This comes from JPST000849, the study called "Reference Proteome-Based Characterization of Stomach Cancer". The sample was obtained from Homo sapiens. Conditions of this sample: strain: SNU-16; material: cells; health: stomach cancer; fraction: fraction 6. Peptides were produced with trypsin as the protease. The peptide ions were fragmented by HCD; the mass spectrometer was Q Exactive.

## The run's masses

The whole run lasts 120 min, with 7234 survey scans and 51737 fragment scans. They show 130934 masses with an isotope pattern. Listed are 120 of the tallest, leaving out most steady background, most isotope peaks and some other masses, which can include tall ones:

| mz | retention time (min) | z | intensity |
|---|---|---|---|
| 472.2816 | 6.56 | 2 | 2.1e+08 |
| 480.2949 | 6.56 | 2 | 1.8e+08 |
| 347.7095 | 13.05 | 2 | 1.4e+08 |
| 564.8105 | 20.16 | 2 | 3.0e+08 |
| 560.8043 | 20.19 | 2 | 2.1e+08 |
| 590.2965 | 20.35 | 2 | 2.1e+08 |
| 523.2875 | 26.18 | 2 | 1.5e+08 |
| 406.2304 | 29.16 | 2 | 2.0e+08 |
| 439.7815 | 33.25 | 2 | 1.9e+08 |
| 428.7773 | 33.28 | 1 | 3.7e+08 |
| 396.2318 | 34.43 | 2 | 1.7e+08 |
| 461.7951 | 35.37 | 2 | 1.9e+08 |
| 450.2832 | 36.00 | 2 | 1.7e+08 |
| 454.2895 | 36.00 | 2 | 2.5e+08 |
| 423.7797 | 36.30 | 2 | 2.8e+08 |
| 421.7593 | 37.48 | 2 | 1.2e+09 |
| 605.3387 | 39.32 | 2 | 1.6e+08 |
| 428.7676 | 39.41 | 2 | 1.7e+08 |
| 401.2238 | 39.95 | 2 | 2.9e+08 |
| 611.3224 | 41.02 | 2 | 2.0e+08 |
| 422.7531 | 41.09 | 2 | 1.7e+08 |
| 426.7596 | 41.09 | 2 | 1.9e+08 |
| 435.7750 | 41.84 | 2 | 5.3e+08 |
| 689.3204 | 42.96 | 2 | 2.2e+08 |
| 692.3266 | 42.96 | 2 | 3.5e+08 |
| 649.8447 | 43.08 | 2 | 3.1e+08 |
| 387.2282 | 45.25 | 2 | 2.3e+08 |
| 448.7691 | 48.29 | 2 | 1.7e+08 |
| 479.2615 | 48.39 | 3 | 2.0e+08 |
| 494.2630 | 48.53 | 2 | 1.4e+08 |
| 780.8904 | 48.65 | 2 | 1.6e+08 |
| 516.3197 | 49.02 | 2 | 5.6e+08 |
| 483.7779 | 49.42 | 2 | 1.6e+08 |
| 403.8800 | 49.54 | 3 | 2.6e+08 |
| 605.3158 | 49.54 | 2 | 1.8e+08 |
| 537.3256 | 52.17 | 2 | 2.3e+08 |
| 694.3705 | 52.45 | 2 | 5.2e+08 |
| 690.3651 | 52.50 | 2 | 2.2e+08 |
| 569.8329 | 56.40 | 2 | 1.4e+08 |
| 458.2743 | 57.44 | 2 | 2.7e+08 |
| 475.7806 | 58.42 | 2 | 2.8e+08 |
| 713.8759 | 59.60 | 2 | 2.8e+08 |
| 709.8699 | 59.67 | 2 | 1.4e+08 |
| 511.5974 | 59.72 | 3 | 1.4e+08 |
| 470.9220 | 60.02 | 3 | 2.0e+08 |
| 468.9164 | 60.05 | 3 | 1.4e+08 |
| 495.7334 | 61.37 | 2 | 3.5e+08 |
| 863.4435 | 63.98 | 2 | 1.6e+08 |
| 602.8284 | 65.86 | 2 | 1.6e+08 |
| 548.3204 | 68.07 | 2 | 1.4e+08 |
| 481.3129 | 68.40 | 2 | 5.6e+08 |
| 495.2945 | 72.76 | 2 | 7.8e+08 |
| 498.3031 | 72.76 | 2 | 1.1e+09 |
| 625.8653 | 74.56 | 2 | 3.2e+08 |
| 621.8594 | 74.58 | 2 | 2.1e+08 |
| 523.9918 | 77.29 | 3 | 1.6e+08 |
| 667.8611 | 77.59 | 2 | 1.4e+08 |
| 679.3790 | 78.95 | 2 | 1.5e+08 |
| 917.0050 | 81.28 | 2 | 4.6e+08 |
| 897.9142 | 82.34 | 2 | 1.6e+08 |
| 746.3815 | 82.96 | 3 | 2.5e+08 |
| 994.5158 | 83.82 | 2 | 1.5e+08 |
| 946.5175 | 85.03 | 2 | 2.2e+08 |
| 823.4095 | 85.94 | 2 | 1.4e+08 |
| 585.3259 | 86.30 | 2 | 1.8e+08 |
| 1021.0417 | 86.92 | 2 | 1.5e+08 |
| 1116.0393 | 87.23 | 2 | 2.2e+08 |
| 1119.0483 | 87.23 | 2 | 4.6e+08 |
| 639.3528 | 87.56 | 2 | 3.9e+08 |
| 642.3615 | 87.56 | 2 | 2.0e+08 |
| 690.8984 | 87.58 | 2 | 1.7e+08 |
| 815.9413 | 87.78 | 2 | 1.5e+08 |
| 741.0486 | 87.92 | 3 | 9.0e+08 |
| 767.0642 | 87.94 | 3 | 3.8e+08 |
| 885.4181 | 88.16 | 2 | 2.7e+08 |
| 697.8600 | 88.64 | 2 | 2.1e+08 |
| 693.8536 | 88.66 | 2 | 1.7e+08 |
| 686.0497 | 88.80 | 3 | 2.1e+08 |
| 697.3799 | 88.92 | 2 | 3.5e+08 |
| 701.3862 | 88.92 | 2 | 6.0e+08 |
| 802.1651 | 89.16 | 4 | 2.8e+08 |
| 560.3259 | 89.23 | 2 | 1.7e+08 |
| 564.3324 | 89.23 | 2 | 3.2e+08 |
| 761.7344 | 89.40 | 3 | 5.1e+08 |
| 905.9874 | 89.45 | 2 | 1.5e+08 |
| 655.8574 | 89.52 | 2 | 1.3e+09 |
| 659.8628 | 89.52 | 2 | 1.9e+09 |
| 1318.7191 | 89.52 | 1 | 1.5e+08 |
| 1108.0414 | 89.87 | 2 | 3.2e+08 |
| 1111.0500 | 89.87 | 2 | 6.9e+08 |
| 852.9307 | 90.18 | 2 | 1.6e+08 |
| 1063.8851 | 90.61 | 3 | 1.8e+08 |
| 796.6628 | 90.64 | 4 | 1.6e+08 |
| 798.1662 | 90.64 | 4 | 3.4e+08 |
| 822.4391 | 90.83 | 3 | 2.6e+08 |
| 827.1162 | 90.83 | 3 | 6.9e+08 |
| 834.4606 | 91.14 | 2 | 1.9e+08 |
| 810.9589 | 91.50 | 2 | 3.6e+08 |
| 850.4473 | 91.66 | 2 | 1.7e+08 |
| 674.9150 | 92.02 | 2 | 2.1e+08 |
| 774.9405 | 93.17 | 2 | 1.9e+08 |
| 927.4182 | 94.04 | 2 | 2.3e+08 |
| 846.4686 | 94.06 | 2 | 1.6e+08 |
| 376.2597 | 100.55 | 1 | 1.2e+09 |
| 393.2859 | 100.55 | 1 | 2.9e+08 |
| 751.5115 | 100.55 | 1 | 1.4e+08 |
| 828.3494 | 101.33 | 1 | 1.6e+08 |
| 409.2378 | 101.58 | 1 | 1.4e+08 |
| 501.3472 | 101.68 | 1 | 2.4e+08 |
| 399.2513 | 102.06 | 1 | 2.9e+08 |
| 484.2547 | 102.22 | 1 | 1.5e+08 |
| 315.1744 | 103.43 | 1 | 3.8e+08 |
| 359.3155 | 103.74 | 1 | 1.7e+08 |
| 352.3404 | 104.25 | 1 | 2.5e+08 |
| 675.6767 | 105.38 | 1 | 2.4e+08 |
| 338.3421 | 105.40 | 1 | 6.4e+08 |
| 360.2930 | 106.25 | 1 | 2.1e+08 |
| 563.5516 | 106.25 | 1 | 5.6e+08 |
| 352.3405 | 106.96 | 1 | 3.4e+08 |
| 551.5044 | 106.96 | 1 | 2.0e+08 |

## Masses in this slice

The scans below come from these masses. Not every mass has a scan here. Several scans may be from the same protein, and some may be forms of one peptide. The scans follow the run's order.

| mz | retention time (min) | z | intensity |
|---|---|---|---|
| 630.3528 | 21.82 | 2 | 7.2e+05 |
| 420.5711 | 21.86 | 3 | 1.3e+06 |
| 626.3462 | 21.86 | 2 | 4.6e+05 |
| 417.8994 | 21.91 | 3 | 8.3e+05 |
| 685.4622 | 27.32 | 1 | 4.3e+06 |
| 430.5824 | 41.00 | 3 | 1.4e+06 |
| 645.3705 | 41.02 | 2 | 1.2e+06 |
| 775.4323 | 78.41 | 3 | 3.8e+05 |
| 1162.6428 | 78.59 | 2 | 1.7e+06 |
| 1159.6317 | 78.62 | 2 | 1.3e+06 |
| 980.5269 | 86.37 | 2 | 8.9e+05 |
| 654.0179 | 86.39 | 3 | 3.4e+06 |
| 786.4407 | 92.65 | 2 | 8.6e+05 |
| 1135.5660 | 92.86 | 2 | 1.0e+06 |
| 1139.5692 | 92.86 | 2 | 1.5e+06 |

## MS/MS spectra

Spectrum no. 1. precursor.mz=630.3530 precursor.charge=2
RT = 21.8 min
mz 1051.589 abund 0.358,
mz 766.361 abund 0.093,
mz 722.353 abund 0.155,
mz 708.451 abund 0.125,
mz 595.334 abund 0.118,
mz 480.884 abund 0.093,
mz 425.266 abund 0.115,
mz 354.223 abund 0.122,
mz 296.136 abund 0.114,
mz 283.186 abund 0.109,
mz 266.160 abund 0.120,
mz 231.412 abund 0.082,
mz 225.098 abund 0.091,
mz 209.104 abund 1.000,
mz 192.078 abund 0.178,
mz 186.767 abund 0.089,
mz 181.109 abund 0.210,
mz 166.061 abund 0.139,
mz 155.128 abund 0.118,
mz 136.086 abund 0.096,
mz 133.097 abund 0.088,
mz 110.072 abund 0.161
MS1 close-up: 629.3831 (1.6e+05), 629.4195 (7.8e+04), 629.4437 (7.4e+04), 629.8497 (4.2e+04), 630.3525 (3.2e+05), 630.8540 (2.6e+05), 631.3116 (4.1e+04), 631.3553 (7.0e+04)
Peak identities: 155.13 is y1, 283.19 is y2, 354.22 is y3, 425.27 is y4, 708.45 is y7, 1051.59 is y11, 209.10 is b2, 296.14 is b3, 722.35 is b8, 266.16 is y2-NH3, 181.11 is a2, 225.10 is int. HS, 110.07 is immonium H
Plausible peptides:
#1 AHSGAQGLLAAQK(+8), probability 99%

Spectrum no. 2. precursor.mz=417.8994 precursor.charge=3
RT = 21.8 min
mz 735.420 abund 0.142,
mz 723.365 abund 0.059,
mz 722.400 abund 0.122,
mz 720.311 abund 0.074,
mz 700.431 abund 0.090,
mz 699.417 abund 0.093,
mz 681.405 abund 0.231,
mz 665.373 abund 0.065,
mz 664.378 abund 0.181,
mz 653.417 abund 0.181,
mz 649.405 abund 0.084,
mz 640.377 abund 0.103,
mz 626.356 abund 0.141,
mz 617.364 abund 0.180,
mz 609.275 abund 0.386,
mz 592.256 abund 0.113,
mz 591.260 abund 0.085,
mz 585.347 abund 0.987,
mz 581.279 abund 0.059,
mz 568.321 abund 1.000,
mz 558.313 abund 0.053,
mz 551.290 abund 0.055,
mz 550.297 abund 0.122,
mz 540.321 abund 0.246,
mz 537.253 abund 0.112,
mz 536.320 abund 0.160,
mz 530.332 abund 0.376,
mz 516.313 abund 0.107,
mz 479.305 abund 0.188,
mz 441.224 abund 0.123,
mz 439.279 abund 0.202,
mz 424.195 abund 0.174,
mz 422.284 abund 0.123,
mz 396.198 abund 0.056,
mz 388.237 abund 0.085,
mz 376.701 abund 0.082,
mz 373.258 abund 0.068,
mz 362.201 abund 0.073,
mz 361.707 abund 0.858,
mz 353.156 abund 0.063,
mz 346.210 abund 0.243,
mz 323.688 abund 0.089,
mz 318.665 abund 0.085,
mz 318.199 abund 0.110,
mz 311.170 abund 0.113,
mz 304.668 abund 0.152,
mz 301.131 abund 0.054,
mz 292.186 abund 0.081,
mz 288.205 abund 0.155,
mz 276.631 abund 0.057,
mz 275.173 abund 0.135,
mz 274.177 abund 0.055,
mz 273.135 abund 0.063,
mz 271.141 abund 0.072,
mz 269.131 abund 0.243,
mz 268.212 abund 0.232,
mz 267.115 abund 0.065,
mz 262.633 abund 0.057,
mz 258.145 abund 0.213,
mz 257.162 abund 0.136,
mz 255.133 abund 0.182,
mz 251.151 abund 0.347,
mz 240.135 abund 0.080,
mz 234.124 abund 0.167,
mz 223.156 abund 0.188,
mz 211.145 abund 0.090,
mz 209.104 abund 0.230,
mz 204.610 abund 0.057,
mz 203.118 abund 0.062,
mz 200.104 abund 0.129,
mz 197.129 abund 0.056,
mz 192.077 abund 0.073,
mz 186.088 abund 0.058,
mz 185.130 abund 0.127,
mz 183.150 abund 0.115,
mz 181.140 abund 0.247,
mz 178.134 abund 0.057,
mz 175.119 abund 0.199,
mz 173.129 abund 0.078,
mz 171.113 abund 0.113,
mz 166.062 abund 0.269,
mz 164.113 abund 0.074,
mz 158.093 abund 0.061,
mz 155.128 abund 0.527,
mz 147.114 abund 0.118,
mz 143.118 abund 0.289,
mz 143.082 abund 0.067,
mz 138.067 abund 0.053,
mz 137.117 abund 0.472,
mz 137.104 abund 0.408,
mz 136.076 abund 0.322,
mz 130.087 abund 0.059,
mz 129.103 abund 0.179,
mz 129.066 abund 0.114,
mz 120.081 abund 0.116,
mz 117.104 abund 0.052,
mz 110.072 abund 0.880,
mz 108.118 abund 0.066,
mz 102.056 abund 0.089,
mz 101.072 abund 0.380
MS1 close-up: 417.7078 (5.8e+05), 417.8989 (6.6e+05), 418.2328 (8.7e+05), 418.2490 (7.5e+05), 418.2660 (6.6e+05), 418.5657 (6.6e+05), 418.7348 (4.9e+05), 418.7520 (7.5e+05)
Against scan 1, the neutral mass is about 8.02 Da lighter. Recurring here: that scan's b2. Moved by the same mass: that scan's y1 to 147.11, y2 to 275.17, y3 to 346.21, y7 to 700.43.
Peak identities: 147.11 is y1, 275.17 is y2, 346.21 is y3, 530.33 is y5, 700.43 is y7, 209.10 is b2, 353.16 is b4, 424.20 is b5, 276.63 is b6^2, 609.28 is b7, 129.10 is y1-H2O, 130.09 is y1-NH3, 257.16 is y2-H2O, 258.15 is y2-NH3, 591.26 is b7-H2O, 396.20 is a5, 581.28 is a7, 101.07 is immonium Q, 110.07 is immonium H
Plausible peptides:
#1 AHSGAQGLLAAQK, probability 99%

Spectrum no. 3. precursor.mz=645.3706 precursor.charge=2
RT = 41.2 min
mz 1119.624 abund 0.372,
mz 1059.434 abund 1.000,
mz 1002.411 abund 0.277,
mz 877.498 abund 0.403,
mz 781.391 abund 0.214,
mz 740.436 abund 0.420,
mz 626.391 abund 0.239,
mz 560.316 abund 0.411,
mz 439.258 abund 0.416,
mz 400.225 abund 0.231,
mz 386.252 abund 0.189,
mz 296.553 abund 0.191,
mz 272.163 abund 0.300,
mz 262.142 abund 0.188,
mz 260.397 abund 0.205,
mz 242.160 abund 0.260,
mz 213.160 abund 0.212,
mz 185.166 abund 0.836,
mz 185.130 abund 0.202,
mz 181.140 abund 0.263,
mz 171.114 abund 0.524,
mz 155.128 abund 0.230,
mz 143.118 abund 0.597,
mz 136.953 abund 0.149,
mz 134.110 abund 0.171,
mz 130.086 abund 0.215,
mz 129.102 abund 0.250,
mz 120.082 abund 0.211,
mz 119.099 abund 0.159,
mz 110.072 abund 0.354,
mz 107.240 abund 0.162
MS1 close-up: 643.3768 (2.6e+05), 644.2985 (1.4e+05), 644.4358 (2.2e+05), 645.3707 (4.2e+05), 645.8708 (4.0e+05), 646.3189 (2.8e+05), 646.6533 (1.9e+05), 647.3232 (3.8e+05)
Peak identities: 155.13 is y1, 242.16 is y2, 400.23 is y4, 626.39 is y6, 740.44 is y7, 877.50 is y8, 439.26 is y8^2, 1119.62 is y10, 560.32 is y10^2, 171.11 is b2, 143.12 is a2, 185.17 is int. VI-CO, 213.16 is int. VI, 110.07 is immonium H
Plausible peptides:
#1 AVIEHNLLSASK(+8), probability 99%

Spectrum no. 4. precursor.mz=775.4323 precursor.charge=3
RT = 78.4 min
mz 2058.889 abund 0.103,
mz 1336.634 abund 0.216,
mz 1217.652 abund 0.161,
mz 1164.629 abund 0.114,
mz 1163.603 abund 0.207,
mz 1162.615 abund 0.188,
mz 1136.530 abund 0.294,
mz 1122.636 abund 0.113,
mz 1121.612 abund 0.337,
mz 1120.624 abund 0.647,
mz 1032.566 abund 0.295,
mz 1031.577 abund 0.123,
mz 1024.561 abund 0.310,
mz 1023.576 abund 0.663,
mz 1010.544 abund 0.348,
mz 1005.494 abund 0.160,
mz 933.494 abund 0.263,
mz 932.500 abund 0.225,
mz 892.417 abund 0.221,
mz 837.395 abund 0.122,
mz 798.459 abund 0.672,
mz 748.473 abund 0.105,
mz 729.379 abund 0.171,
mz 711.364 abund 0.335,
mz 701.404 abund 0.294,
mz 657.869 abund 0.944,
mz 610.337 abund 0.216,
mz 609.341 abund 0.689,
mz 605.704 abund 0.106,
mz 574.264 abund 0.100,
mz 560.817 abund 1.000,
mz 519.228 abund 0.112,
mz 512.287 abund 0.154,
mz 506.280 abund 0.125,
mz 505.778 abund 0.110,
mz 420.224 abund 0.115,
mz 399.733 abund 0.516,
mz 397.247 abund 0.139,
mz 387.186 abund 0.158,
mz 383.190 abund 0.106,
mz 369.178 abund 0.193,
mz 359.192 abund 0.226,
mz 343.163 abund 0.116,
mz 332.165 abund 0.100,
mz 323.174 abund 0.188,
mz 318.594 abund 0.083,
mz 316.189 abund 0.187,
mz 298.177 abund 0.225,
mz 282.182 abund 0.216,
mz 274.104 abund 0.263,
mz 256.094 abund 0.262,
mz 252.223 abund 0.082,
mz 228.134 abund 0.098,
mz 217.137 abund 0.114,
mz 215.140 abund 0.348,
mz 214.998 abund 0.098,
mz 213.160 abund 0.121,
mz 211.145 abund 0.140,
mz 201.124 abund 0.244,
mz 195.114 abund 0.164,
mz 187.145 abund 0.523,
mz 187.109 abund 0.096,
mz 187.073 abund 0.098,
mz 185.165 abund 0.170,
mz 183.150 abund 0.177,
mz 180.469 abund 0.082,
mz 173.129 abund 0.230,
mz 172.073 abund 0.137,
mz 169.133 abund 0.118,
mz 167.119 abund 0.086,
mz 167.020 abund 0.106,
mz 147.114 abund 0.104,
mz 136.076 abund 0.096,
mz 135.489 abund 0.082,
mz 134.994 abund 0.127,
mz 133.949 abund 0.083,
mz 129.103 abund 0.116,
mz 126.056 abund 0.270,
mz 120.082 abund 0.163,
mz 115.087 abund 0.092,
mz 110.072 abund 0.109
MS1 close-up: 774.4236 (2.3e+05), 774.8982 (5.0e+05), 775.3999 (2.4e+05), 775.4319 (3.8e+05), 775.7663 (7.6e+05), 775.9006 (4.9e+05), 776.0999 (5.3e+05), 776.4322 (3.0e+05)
Peak identities: 701.40 is y7, 798.46 is y8, 399.73 is y8^2, 1023.58 is y11, 512.29 is y11^2, 1120.62 is y12, 560.82 is y12^2, 609.34 is y13^2, 657.87 is y14^2, 187.07 is b2, 729.38 is b7, 1010.54 is b10, 383.19 is b4-H2O, 711.36 is b7-H2O, 282.18 is int. PLA, 298.18 is int. TLT-H2O, 316.19 is int. TLT, 323.17 is int. PPGA, 420.22 is int. PPPGA
Plausible peptides:
#1 EGTLTQVPLAPPPPGAPPSPAPAR(+6), probability 90%

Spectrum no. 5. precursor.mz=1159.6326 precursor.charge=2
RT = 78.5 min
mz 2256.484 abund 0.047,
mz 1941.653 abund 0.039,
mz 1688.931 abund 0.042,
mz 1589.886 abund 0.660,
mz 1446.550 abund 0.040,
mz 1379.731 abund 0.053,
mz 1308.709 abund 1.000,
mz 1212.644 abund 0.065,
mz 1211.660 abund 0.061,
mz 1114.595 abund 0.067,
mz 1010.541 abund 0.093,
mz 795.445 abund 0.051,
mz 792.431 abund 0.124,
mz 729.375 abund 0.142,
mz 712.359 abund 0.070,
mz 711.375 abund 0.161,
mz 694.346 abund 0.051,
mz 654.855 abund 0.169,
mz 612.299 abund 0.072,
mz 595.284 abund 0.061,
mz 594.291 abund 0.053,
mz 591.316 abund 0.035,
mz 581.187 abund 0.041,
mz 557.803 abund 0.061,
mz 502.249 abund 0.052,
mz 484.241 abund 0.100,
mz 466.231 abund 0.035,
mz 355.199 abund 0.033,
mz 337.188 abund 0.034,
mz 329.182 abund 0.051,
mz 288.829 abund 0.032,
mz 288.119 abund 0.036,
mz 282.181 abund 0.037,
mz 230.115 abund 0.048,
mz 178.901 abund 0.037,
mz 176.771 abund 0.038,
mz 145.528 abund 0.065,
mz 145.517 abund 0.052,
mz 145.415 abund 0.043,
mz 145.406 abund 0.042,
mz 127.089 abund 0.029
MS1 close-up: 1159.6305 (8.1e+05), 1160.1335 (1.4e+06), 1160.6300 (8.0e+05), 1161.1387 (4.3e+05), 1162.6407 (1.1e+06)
Compared with scan 4, the neutral mass is about 6.02 Da lighter. The peaks in common include scan 4's b7 and b10. Moved by the same mass, divided by the ion's charge: scan 4's y8 to 792.43, y12 to 1114.60, y12^2 to 557.80, y14^2 to 654.86.
Peak identities: 792.43 is y8, 1114.60 is y12, 557.80 is y12^2, 1211.66 is y13, 1308.71 is y14, 654.86 is y14^2, 1379.73 is y15, 1589.89 is y17, 795.45 is y17^2, 1688.93 is y18, 288.12 is b3, 502.25 is b5, 729.38 is b7, 1010.54 is b10, 484.24 is b5-H2O, 612.30 is b6-H2O, 711.38 is b7-H2O, 712.36 is b7-NH3, 230.12 is int. TQ, 282.18 is int. PLA, 329.18 is int. TQV, 337.19 is int. PAPA
Plausible peptides:
#1 EGTLTQVPLAPPPPGAPPSPAPAR, probability 90%

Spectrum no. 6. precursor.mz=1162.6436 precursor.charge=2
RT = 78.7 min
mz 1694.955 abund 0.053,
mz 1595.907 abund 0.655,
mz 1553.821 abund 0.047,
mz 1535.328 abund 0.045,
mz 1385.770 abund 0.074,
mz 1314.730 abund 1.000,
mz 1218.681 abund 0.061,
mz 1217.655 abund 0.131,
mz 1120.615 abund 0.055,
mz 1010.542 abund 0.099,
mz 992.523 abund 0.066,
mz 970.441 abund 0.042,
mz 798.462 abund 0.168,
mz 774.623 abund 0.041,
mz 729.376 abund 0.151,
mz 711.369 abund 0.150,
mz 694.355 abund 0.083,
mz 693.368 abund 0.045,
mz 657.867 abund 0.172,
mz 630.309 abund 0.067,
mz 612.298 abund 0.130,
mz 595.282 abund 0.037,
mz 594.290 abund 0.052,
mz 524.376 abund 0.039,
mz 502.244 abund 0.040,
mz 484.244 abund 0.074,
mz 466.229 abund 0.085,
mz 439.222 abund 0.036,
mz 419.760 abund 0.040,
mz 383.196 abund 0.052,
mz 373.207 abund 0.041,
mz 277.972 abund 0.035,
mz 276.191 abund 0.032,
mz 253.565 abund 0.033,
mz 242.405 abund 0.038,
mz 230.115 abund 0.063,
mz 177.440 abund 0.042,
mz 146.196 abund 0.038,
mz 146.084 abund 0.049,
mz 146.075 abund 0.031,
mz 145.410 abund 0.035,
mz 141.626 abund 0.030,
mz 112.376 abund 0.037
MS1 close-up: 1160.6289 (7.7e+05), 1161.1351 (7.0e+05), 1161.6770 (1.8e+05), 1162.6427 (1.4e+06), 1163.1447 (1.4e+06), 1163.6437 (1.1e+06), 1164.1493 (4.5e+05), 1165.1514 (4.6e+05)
The same neutral mass as scan 4, at another charge and at about the same time. Recurring here: that scan's b7, b10, y8, y12 and y14^2.
Peak identities: 798.46 is y8, 1120.62 is y12, 1217.66 is y13, 1314.73 is y14, 657.87 is y14^2, 1385.77 is y15, 1595.91 is y17, 1694.96 is y18, 502.24 is b5, 630.31 is b6, 729.38 is b7, 1010.54 is b10, 383.20 is b4-H2O, 484.24 is b5-H2O, 612.30 is b6-H2O, 711.37 is b7-H2O, 992.52 is b10-H2O, 230.12 is int. TQ, 373.21 is int. GTLT
Plausible peptides:
#1 EGTLTQVPLAPPPPGAPPSPAPAR(+6), probability 90%

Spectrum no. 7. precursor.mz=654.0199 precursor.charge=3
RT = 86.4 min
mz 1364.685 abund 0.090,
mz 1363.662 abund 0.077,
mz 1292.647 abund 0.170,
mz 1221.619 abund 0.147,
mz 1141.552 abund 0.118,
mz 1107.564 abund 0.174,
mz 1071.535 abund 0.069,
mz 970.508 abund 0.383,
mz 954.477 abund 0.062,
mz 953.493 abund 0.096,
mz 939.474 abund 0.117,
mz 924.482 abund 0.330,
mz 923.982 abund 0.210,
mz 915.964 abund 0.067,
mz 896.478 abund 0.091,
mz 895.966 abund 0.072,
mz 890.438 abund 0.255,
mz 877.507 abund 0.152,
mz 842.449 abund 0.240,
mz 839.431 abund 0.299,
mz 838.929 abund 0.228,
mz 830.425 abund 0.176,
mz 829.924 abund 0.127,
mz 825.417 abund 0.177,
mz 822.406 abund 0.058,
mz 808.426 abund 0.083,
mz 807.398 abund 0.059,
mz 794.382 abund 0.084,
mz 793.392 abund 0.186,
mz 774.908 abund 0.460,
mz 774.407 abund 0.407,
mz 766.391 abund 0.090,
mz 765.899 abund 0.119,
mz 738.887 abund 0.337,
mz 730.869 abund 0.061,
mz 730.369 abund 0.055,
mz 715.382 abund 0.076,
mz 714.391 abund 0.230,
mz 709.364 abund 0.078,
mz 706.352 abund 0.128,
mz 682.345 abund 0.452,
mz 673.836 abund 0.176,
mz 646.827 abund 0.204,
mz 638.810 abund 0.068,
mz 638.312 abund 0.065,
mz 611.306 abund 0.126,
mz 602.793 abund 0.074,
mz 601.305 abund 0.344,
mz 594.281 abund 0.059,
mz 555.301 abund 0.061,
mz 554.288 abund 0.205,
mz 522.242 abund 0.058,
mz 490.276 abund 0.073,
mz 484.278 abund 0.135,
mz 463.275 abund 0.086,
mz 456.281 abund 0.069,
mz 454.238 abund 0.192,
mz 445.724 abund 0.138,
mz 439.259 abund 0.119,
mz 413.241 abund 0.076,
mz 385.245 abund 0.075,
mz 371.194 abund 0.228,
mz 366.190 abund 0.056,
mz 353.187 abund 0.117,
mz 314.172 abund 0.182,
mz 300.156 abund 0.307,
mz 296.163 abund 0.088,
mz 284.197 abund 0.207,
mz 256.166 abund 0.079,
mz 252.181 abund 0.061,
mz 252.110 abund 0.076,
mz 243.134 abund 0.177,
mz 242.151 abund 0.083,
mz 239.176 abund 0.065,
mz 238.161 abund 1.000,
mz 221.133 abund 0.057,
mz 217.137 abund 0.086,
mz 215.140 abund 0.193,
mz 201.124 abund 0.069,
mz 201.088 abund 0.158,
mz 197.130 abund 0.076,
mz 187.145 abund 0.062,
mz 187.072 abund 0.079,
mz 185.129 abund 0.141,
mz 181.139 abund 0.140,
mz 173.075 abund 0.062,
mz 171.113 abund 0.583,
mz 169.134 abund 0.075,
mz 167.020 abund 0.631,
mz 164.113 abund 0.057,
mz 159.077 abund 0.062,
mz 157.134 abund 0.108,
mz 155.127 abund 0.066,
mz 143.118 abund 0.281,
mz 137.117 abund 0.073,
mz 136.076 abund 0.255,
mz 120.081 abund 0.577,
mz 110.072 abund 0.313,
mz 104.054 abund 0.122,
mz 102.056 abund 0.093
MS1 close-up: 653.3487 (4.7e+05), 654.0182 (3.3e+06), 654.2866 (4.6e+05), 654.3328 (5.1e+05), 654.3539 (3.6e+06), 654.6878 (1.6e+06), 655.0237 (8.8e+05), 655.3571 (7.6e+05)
Peak identities: 181.14 is y1, 238.16 is y2, 353.19 is y3, 454.24 is y4, 601.31 is y5, 714.39 is y6, 842.45 is y7, 970.51 is y8, 1107.56 is y9, 554.29 is y9^2, 1221.62 is y10, 611.31 is y10^2, 1292.65 is y11, 646.83 is y11^2, 682.35 is y12^2, 738.89 is y13^2, 774.41 is y14^2, 838.93 is y15^2, 923.98 is y17^2, 171.11 is b2, 284.20 is b3, 413.24 is b4, 484.28 is b5, 164.11 is y1-NH3, 221.13 is y2-NH3, 825.42 is y7-NH3, 602.79 is y10-NH3^2, 638.31 is y11-NH3^2, 673.84 is y12-NH3^2, 730.37 is y13-NH3^2, 765.90 is y14-NH3^2, 829.92 is y15-H2O^2, 143.12 is a2, 385.25 is a4, 456.28 is a5, 157.13 is int. AL-CO, 185.13 is int. AL, 201.09 is int. EA, 215.14 is int. LE-CO, 242.15 is int. QL, 243.13 is int. LE, 252.11 is int. NH, 256.17 is int. ALA, 296.16 is int. LEA-H2O, 300.16 is int. GLE, 314.17 is int. LEA, 371.19 is int. GLEA, 102.06 is immonium E, 110.07 is immonium H, 120.08 is immonium F, 638.81 is y11-NH3^2 iso1, 730.87 is y13-NH3^2 iso1, 774.91 is y14^2 iso1, 830.43 is y15-H2O^2 iso1, 839.43 is y15^2 iso1, 924.48 is y17^2 iso1
Plausible peptides:
#1 LGLEALAANHQQLFTDGR(+6), probability 99%

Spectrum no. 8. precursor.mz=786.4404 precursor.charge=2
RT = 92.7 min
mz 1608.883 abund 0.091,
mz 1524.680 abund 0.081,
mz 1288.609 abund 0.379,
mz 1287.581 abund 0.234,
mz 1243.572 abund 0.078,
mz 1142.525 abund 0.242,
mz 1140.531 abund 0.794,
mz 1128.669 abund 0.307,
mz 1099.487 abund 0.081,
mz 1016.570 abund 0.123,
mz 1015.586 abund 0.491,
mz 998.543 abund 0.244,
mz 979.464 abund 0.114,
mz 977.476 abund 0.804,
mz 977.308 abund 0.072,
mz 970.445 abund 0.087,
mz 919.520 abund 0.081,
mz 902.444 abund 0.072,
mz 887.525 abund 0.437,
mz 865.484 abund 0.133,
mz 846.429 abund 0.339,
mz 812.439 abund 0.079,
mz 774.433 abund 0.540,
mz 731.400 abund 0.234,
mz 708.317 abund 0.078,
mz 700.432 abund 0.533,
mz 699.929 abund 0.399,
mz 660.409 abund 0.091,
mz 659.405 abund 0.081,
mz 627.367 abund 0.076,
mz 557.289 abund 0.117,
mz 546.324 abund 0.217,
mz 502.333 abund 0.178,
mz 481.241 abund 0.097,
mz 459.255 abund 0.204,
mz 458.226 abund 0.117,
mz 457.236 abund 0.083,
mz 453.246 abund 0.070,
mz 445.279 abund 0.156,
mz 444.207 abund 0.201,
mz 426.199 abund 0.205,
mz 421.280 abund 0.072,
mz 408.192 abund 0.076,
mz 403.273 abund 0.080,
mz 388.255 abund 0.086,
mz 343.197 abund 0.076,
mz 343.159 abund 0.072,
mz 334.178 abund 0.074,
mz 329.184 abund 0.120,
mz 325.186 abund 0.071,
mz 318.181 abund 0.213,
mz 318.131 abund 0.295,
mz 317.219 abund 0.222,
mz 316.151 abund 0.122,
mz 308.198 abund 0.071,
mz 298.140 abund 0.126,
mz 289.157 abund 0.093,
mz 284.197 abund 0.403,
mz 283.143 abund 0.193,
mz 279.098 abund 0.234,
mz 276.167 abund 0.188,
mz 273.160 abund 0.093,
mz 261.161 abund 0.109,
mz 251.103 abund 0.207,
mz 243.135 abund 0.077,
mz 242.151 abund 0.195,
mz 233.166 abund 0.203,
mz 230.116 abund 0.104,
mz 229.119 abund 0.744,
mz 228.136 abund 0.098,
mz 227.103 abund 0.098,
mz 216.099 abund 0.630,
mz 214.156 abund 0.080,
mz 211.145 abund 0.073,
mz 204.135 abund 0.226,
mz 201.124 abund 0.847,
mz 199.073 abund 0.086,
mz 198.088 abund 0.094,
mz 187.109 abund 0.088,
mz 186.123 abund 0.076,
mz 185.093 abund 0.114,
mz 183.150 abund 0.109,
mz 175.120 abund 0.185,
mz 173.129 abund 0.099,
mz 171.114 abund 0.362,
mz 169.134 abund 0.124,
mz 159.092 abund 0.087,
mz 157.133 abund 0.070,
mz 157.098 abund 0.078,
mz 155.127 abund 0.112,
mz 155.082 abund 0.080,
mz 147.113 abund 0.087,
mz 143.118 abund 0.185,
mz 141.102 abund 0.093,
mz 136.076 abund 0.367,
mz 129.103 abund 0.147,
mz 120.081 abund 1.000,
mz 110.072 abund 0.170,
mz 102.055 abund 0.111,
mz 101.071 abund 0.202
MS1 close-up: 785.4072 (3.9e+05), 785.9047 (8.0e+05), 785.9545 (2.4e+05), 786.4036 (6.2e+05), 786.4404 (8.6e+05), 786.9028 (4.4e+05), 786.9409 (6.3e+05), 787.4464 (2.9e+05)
Peak identities: 147.11 is y1, 204.14 is y2, 317.22 is y3, 388.26 is y4, 445.28 is y5, 546.32 is y6, 659.41 is y7, 774.43 is y8, 887.53 is y9, 1015.59 is y10, 1128.67 is y11, 229.12 is b2, 316.15 is b3, 444.21 is b4, 557.29 is b5, 129.10 is y1-H2O, 186.12 is y2-H2O, 187.11 is y2-NH3, 998.54 is y10-NH3, 298.14 is b3-H2O, 426.20 is b4-H2O, 201.12 is a2, 230.12 is int. TGA, 242.15 is int. GAL, 329.18 is int. ISQ, 343.20 is int. LTGA, 101.07 is immonium Q
Plausible peptides:
#1 DISQLQIDLTGALGK, probability 99%
Likely also present: IGLFYMDNDLITR [z=2] - 171.11 is b2, 175.12 is y1, 276.17 is y2, 284.20 is b3, 502.33 is y4, 846.43 is y7, 977.48 is y8, 1140.53 is y9

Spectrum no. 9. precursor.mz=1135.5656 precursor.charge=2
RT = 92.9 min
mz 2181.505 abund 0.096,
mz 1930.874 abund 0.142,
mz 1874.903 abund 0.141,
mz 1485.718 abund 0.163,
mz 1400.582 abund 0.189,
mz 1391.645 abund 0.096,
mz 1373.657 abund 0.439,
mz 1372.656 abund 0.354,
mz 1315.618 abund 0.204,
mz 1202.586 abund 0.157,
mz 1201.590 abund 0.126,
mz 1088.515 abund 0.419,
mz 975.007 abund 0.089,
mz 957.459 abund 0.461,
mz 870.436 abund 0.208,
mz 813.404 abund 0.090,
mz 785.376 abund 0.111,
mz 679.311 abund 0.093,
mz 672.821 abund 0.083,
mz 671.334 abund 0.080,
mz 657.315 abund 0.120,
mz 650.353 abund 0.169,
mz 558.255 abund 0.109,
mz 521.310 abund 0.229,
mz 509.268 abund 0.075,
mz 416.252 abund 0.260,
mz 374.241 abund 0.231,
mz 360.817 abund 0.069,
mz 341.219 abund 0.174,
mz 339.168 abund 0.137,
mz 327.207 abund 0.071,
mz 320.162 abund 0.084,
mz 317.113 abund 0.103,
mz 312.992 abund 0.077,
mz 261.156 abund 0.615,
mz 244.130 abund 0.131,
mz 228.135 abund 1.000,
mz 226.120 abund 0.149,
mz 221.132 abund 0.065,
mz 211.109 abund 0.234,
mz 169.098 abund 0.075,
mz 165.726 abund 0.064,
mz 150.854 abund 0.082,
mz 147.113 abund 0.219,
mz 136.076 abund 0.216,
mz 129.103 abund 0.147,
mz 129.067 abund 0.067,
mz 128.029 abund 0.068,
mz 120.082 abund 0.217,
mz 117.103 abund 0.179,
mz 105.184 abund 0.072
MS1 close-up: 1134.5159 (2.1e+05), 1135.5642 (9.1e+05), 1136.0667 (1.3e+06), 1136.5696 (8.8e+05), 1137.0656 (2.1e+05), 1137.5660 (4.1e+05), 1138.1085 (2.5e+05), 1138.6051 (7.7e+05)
Peak identities: 147.11 is y1, 261.16 is y2, 374.24 is y3, 521.31 is y4, 650.35 is y5, 813.40 is y6, 870.44 is y7, 957.46 is y8, 1088.52 is y9, 1201.59 is y10, 1315.62 is y11, 1372.66 is y12, 1485.72 is y13, 228.14 is b2, 341.22 is b3, 657.32 is b7, 785.38 is b8, 129.10 is y1-H2O, 244.13 is y2-NH3, 211.11 is b2-NH3, 120.08 is immonium F, 136.08 is immonium Y, 1202.59 is y10 iso1, 1373.66 is y12 iso1
Plausible peptides:
#1 VQLGGSDQLGNIMSGYEFINK, probability 99%

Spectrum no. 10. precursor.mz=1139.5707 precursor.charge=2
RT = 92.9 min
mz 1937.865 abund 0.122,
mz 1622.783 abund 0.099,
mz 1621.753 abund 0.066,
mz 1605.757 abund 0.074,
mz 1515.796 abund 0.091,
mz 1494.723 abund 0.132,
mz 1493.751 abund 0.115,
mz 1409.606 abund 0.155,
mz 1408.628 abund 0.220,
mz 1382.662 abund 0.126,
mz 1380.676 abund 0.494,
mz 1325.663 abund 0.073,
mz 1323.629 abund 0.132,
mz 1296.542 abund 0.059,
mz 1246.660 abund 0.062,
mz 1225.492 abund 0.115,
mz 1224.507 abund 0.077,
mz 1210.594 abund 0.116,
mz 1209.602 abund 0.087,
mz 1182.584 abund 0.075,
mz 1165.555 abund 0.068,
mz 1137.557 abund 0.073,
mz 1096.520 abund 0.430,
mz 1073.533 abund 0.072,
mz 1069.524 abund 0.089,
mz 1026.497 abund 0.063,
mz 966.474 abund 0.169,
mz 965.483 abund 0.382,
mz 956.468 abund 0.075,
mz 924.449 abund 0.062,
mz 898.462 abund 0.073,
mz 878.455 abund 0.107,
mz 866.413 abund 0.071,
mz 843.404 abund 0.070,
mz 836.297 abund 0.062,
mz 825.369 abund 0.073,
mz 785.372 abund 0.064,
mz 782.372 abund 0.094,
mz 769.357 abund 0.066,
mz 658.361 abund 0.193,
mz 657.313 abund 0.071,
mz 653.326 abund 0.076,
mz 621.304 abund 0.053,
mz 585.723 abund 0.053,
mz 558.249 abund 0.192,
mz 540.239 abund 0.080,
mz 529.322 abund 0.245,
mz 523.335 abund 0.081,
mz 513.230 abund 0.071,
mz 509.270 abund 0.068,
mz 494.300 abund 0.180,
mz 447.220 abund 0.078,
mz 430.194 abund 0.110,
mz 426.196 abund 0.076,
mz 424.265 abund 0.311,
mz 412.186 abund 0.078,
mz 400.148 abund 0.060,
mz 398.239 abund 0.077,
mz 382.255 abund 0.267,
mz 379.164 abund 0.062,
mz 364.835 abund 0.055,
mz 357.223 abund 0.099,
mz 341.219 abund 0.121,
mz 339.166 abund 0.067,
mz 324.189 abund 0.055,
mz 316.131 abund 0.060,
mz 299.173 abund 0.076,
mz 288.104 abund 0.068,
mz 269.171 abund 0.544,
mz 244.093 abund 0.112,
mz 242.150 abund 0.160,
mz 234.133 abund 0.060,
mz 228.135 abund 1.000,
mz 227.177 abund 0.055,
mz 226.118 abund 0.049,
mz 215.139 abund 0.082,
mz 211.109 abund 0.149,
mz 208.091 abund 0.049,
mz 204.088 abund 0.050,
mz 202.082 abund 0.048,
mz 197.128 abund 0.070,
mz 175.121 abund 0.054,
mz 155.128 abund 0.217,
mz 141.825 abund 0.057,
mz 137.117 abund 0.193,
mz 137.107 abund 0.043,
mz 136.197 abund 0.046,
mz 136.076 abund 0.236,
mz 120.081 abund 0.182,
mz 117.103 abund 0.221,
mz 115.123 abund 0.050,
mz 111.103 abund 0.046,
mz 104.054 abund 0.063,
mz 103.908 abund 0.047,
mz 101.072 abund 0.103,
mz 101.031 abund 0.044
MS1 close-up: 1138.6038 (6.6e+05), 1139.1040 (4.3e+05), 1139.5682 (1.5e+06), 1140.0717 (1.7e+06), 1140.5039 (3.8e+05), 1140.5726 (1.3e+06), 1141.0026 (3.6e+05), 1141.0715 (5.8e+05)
Against scan 9, the neutral mass is about 8.01 Da heavier. Shared peaks include scan 9's b2, b3, b7 and b8. Moved by the same mass: scan 9's y1 to 155.13, y2 to 269.17, y3 to 382.26, y4 to 529.32, y5 to 658.36.
Peak identities: 155.13 is y1, 269.17 is y2, 382.26 is y3, 529.32 is y4, 658.36 is y5, 878.46 is y7, 965.48 is y8, 1096.52 is y9, 1209.60 is y10, 1323.63 is y11, 1380.68 is y12, 1493.75 is y13, 228.14 is b2, 341.22 is b3, 398.24 is b4, 657.31 is b7, 785.37 is b8, 898.46 is b9, 1069.52 is b11, 137.12 is y1-H2O, 653.33 is y11-H2O^2, 211.11 is b2-NH3, 324.19 is b3-NH3, 1382.66 is b14-H2O, 202.08 is int. GGS, 242.15 is int. QL, 244.09 is int. DQ, 299.17 is int. QLG, 101.07 is immonium Q, 104.05 is immonium M, 120.08 is immonium F, 136.08 is immonium Y
Plausible peptides:
#1 VQLGGSDQLGNIMSGYEFINK(+8), probability 99%

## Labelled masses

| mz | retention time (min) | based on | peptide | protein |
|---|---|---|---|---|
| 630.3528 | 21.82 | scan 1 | AHSGAQGLLAAQK(+8) | YARS2 |
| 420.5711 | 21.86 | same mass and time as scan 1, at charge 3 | AHSGAQGLLAAQK(+8) | YARS2 |
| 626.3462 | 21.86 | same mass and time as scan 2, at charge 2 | AHSGAQGLLAAQK | YARS2 |
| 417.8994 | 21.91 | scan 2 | AHSGAQGLLAAQK | YARS2 |
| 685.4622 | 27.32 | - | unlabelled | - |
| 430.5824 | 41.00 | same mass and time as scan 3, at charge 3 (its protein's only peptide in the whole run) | AVIEHNLLSASK(+8) | COPS4 (rests on one peptide) |
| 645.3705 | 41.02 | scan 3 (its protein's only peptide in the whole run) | AVIEHNLLSASK(+8) | COPS4 (rests on one peptide) |
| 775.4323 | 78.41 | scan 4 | EGTLTQVPLAPPPPGAPPSPAPAR(+6) | PRRC2A |
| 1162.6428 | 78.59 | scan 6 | EGTLTQVPLAPPPPGAPPSPAPAR(+6) | PRRC2A |
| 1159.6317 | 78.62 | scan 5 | EGTLTQVPLAPPPPGAPPSPAPAR | PRRC2A |
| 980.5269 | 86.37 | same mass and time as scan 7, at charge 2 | LGLEALAANHQQLFTDGR(+6) | YARS2 |
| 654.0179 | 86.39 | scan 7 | LGLEALAANHQQLFTDGR(+6) | YARS2 |
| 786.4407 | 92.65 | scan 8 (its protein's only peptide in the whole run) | DISQLQIDLTGALGK | TTC27 (rests on one peptide) |
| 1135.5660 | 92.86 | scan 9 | VQLGGSDQLGNIMSGYEFINK | YARS2 |
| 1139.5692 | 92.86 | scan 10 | VQLGGSDQLGNIMSGYEFINK(+8) | YARS2 |

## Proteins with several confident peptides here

- Scans 1, 2, 7, 9 and 10: 3 peptides of Tyrosine--tRNA ligase, mitochondrial (YARS2, Q9Y2Z4). These scans cover residues 31-43, 146-163 and 240-260 of its 477 residues.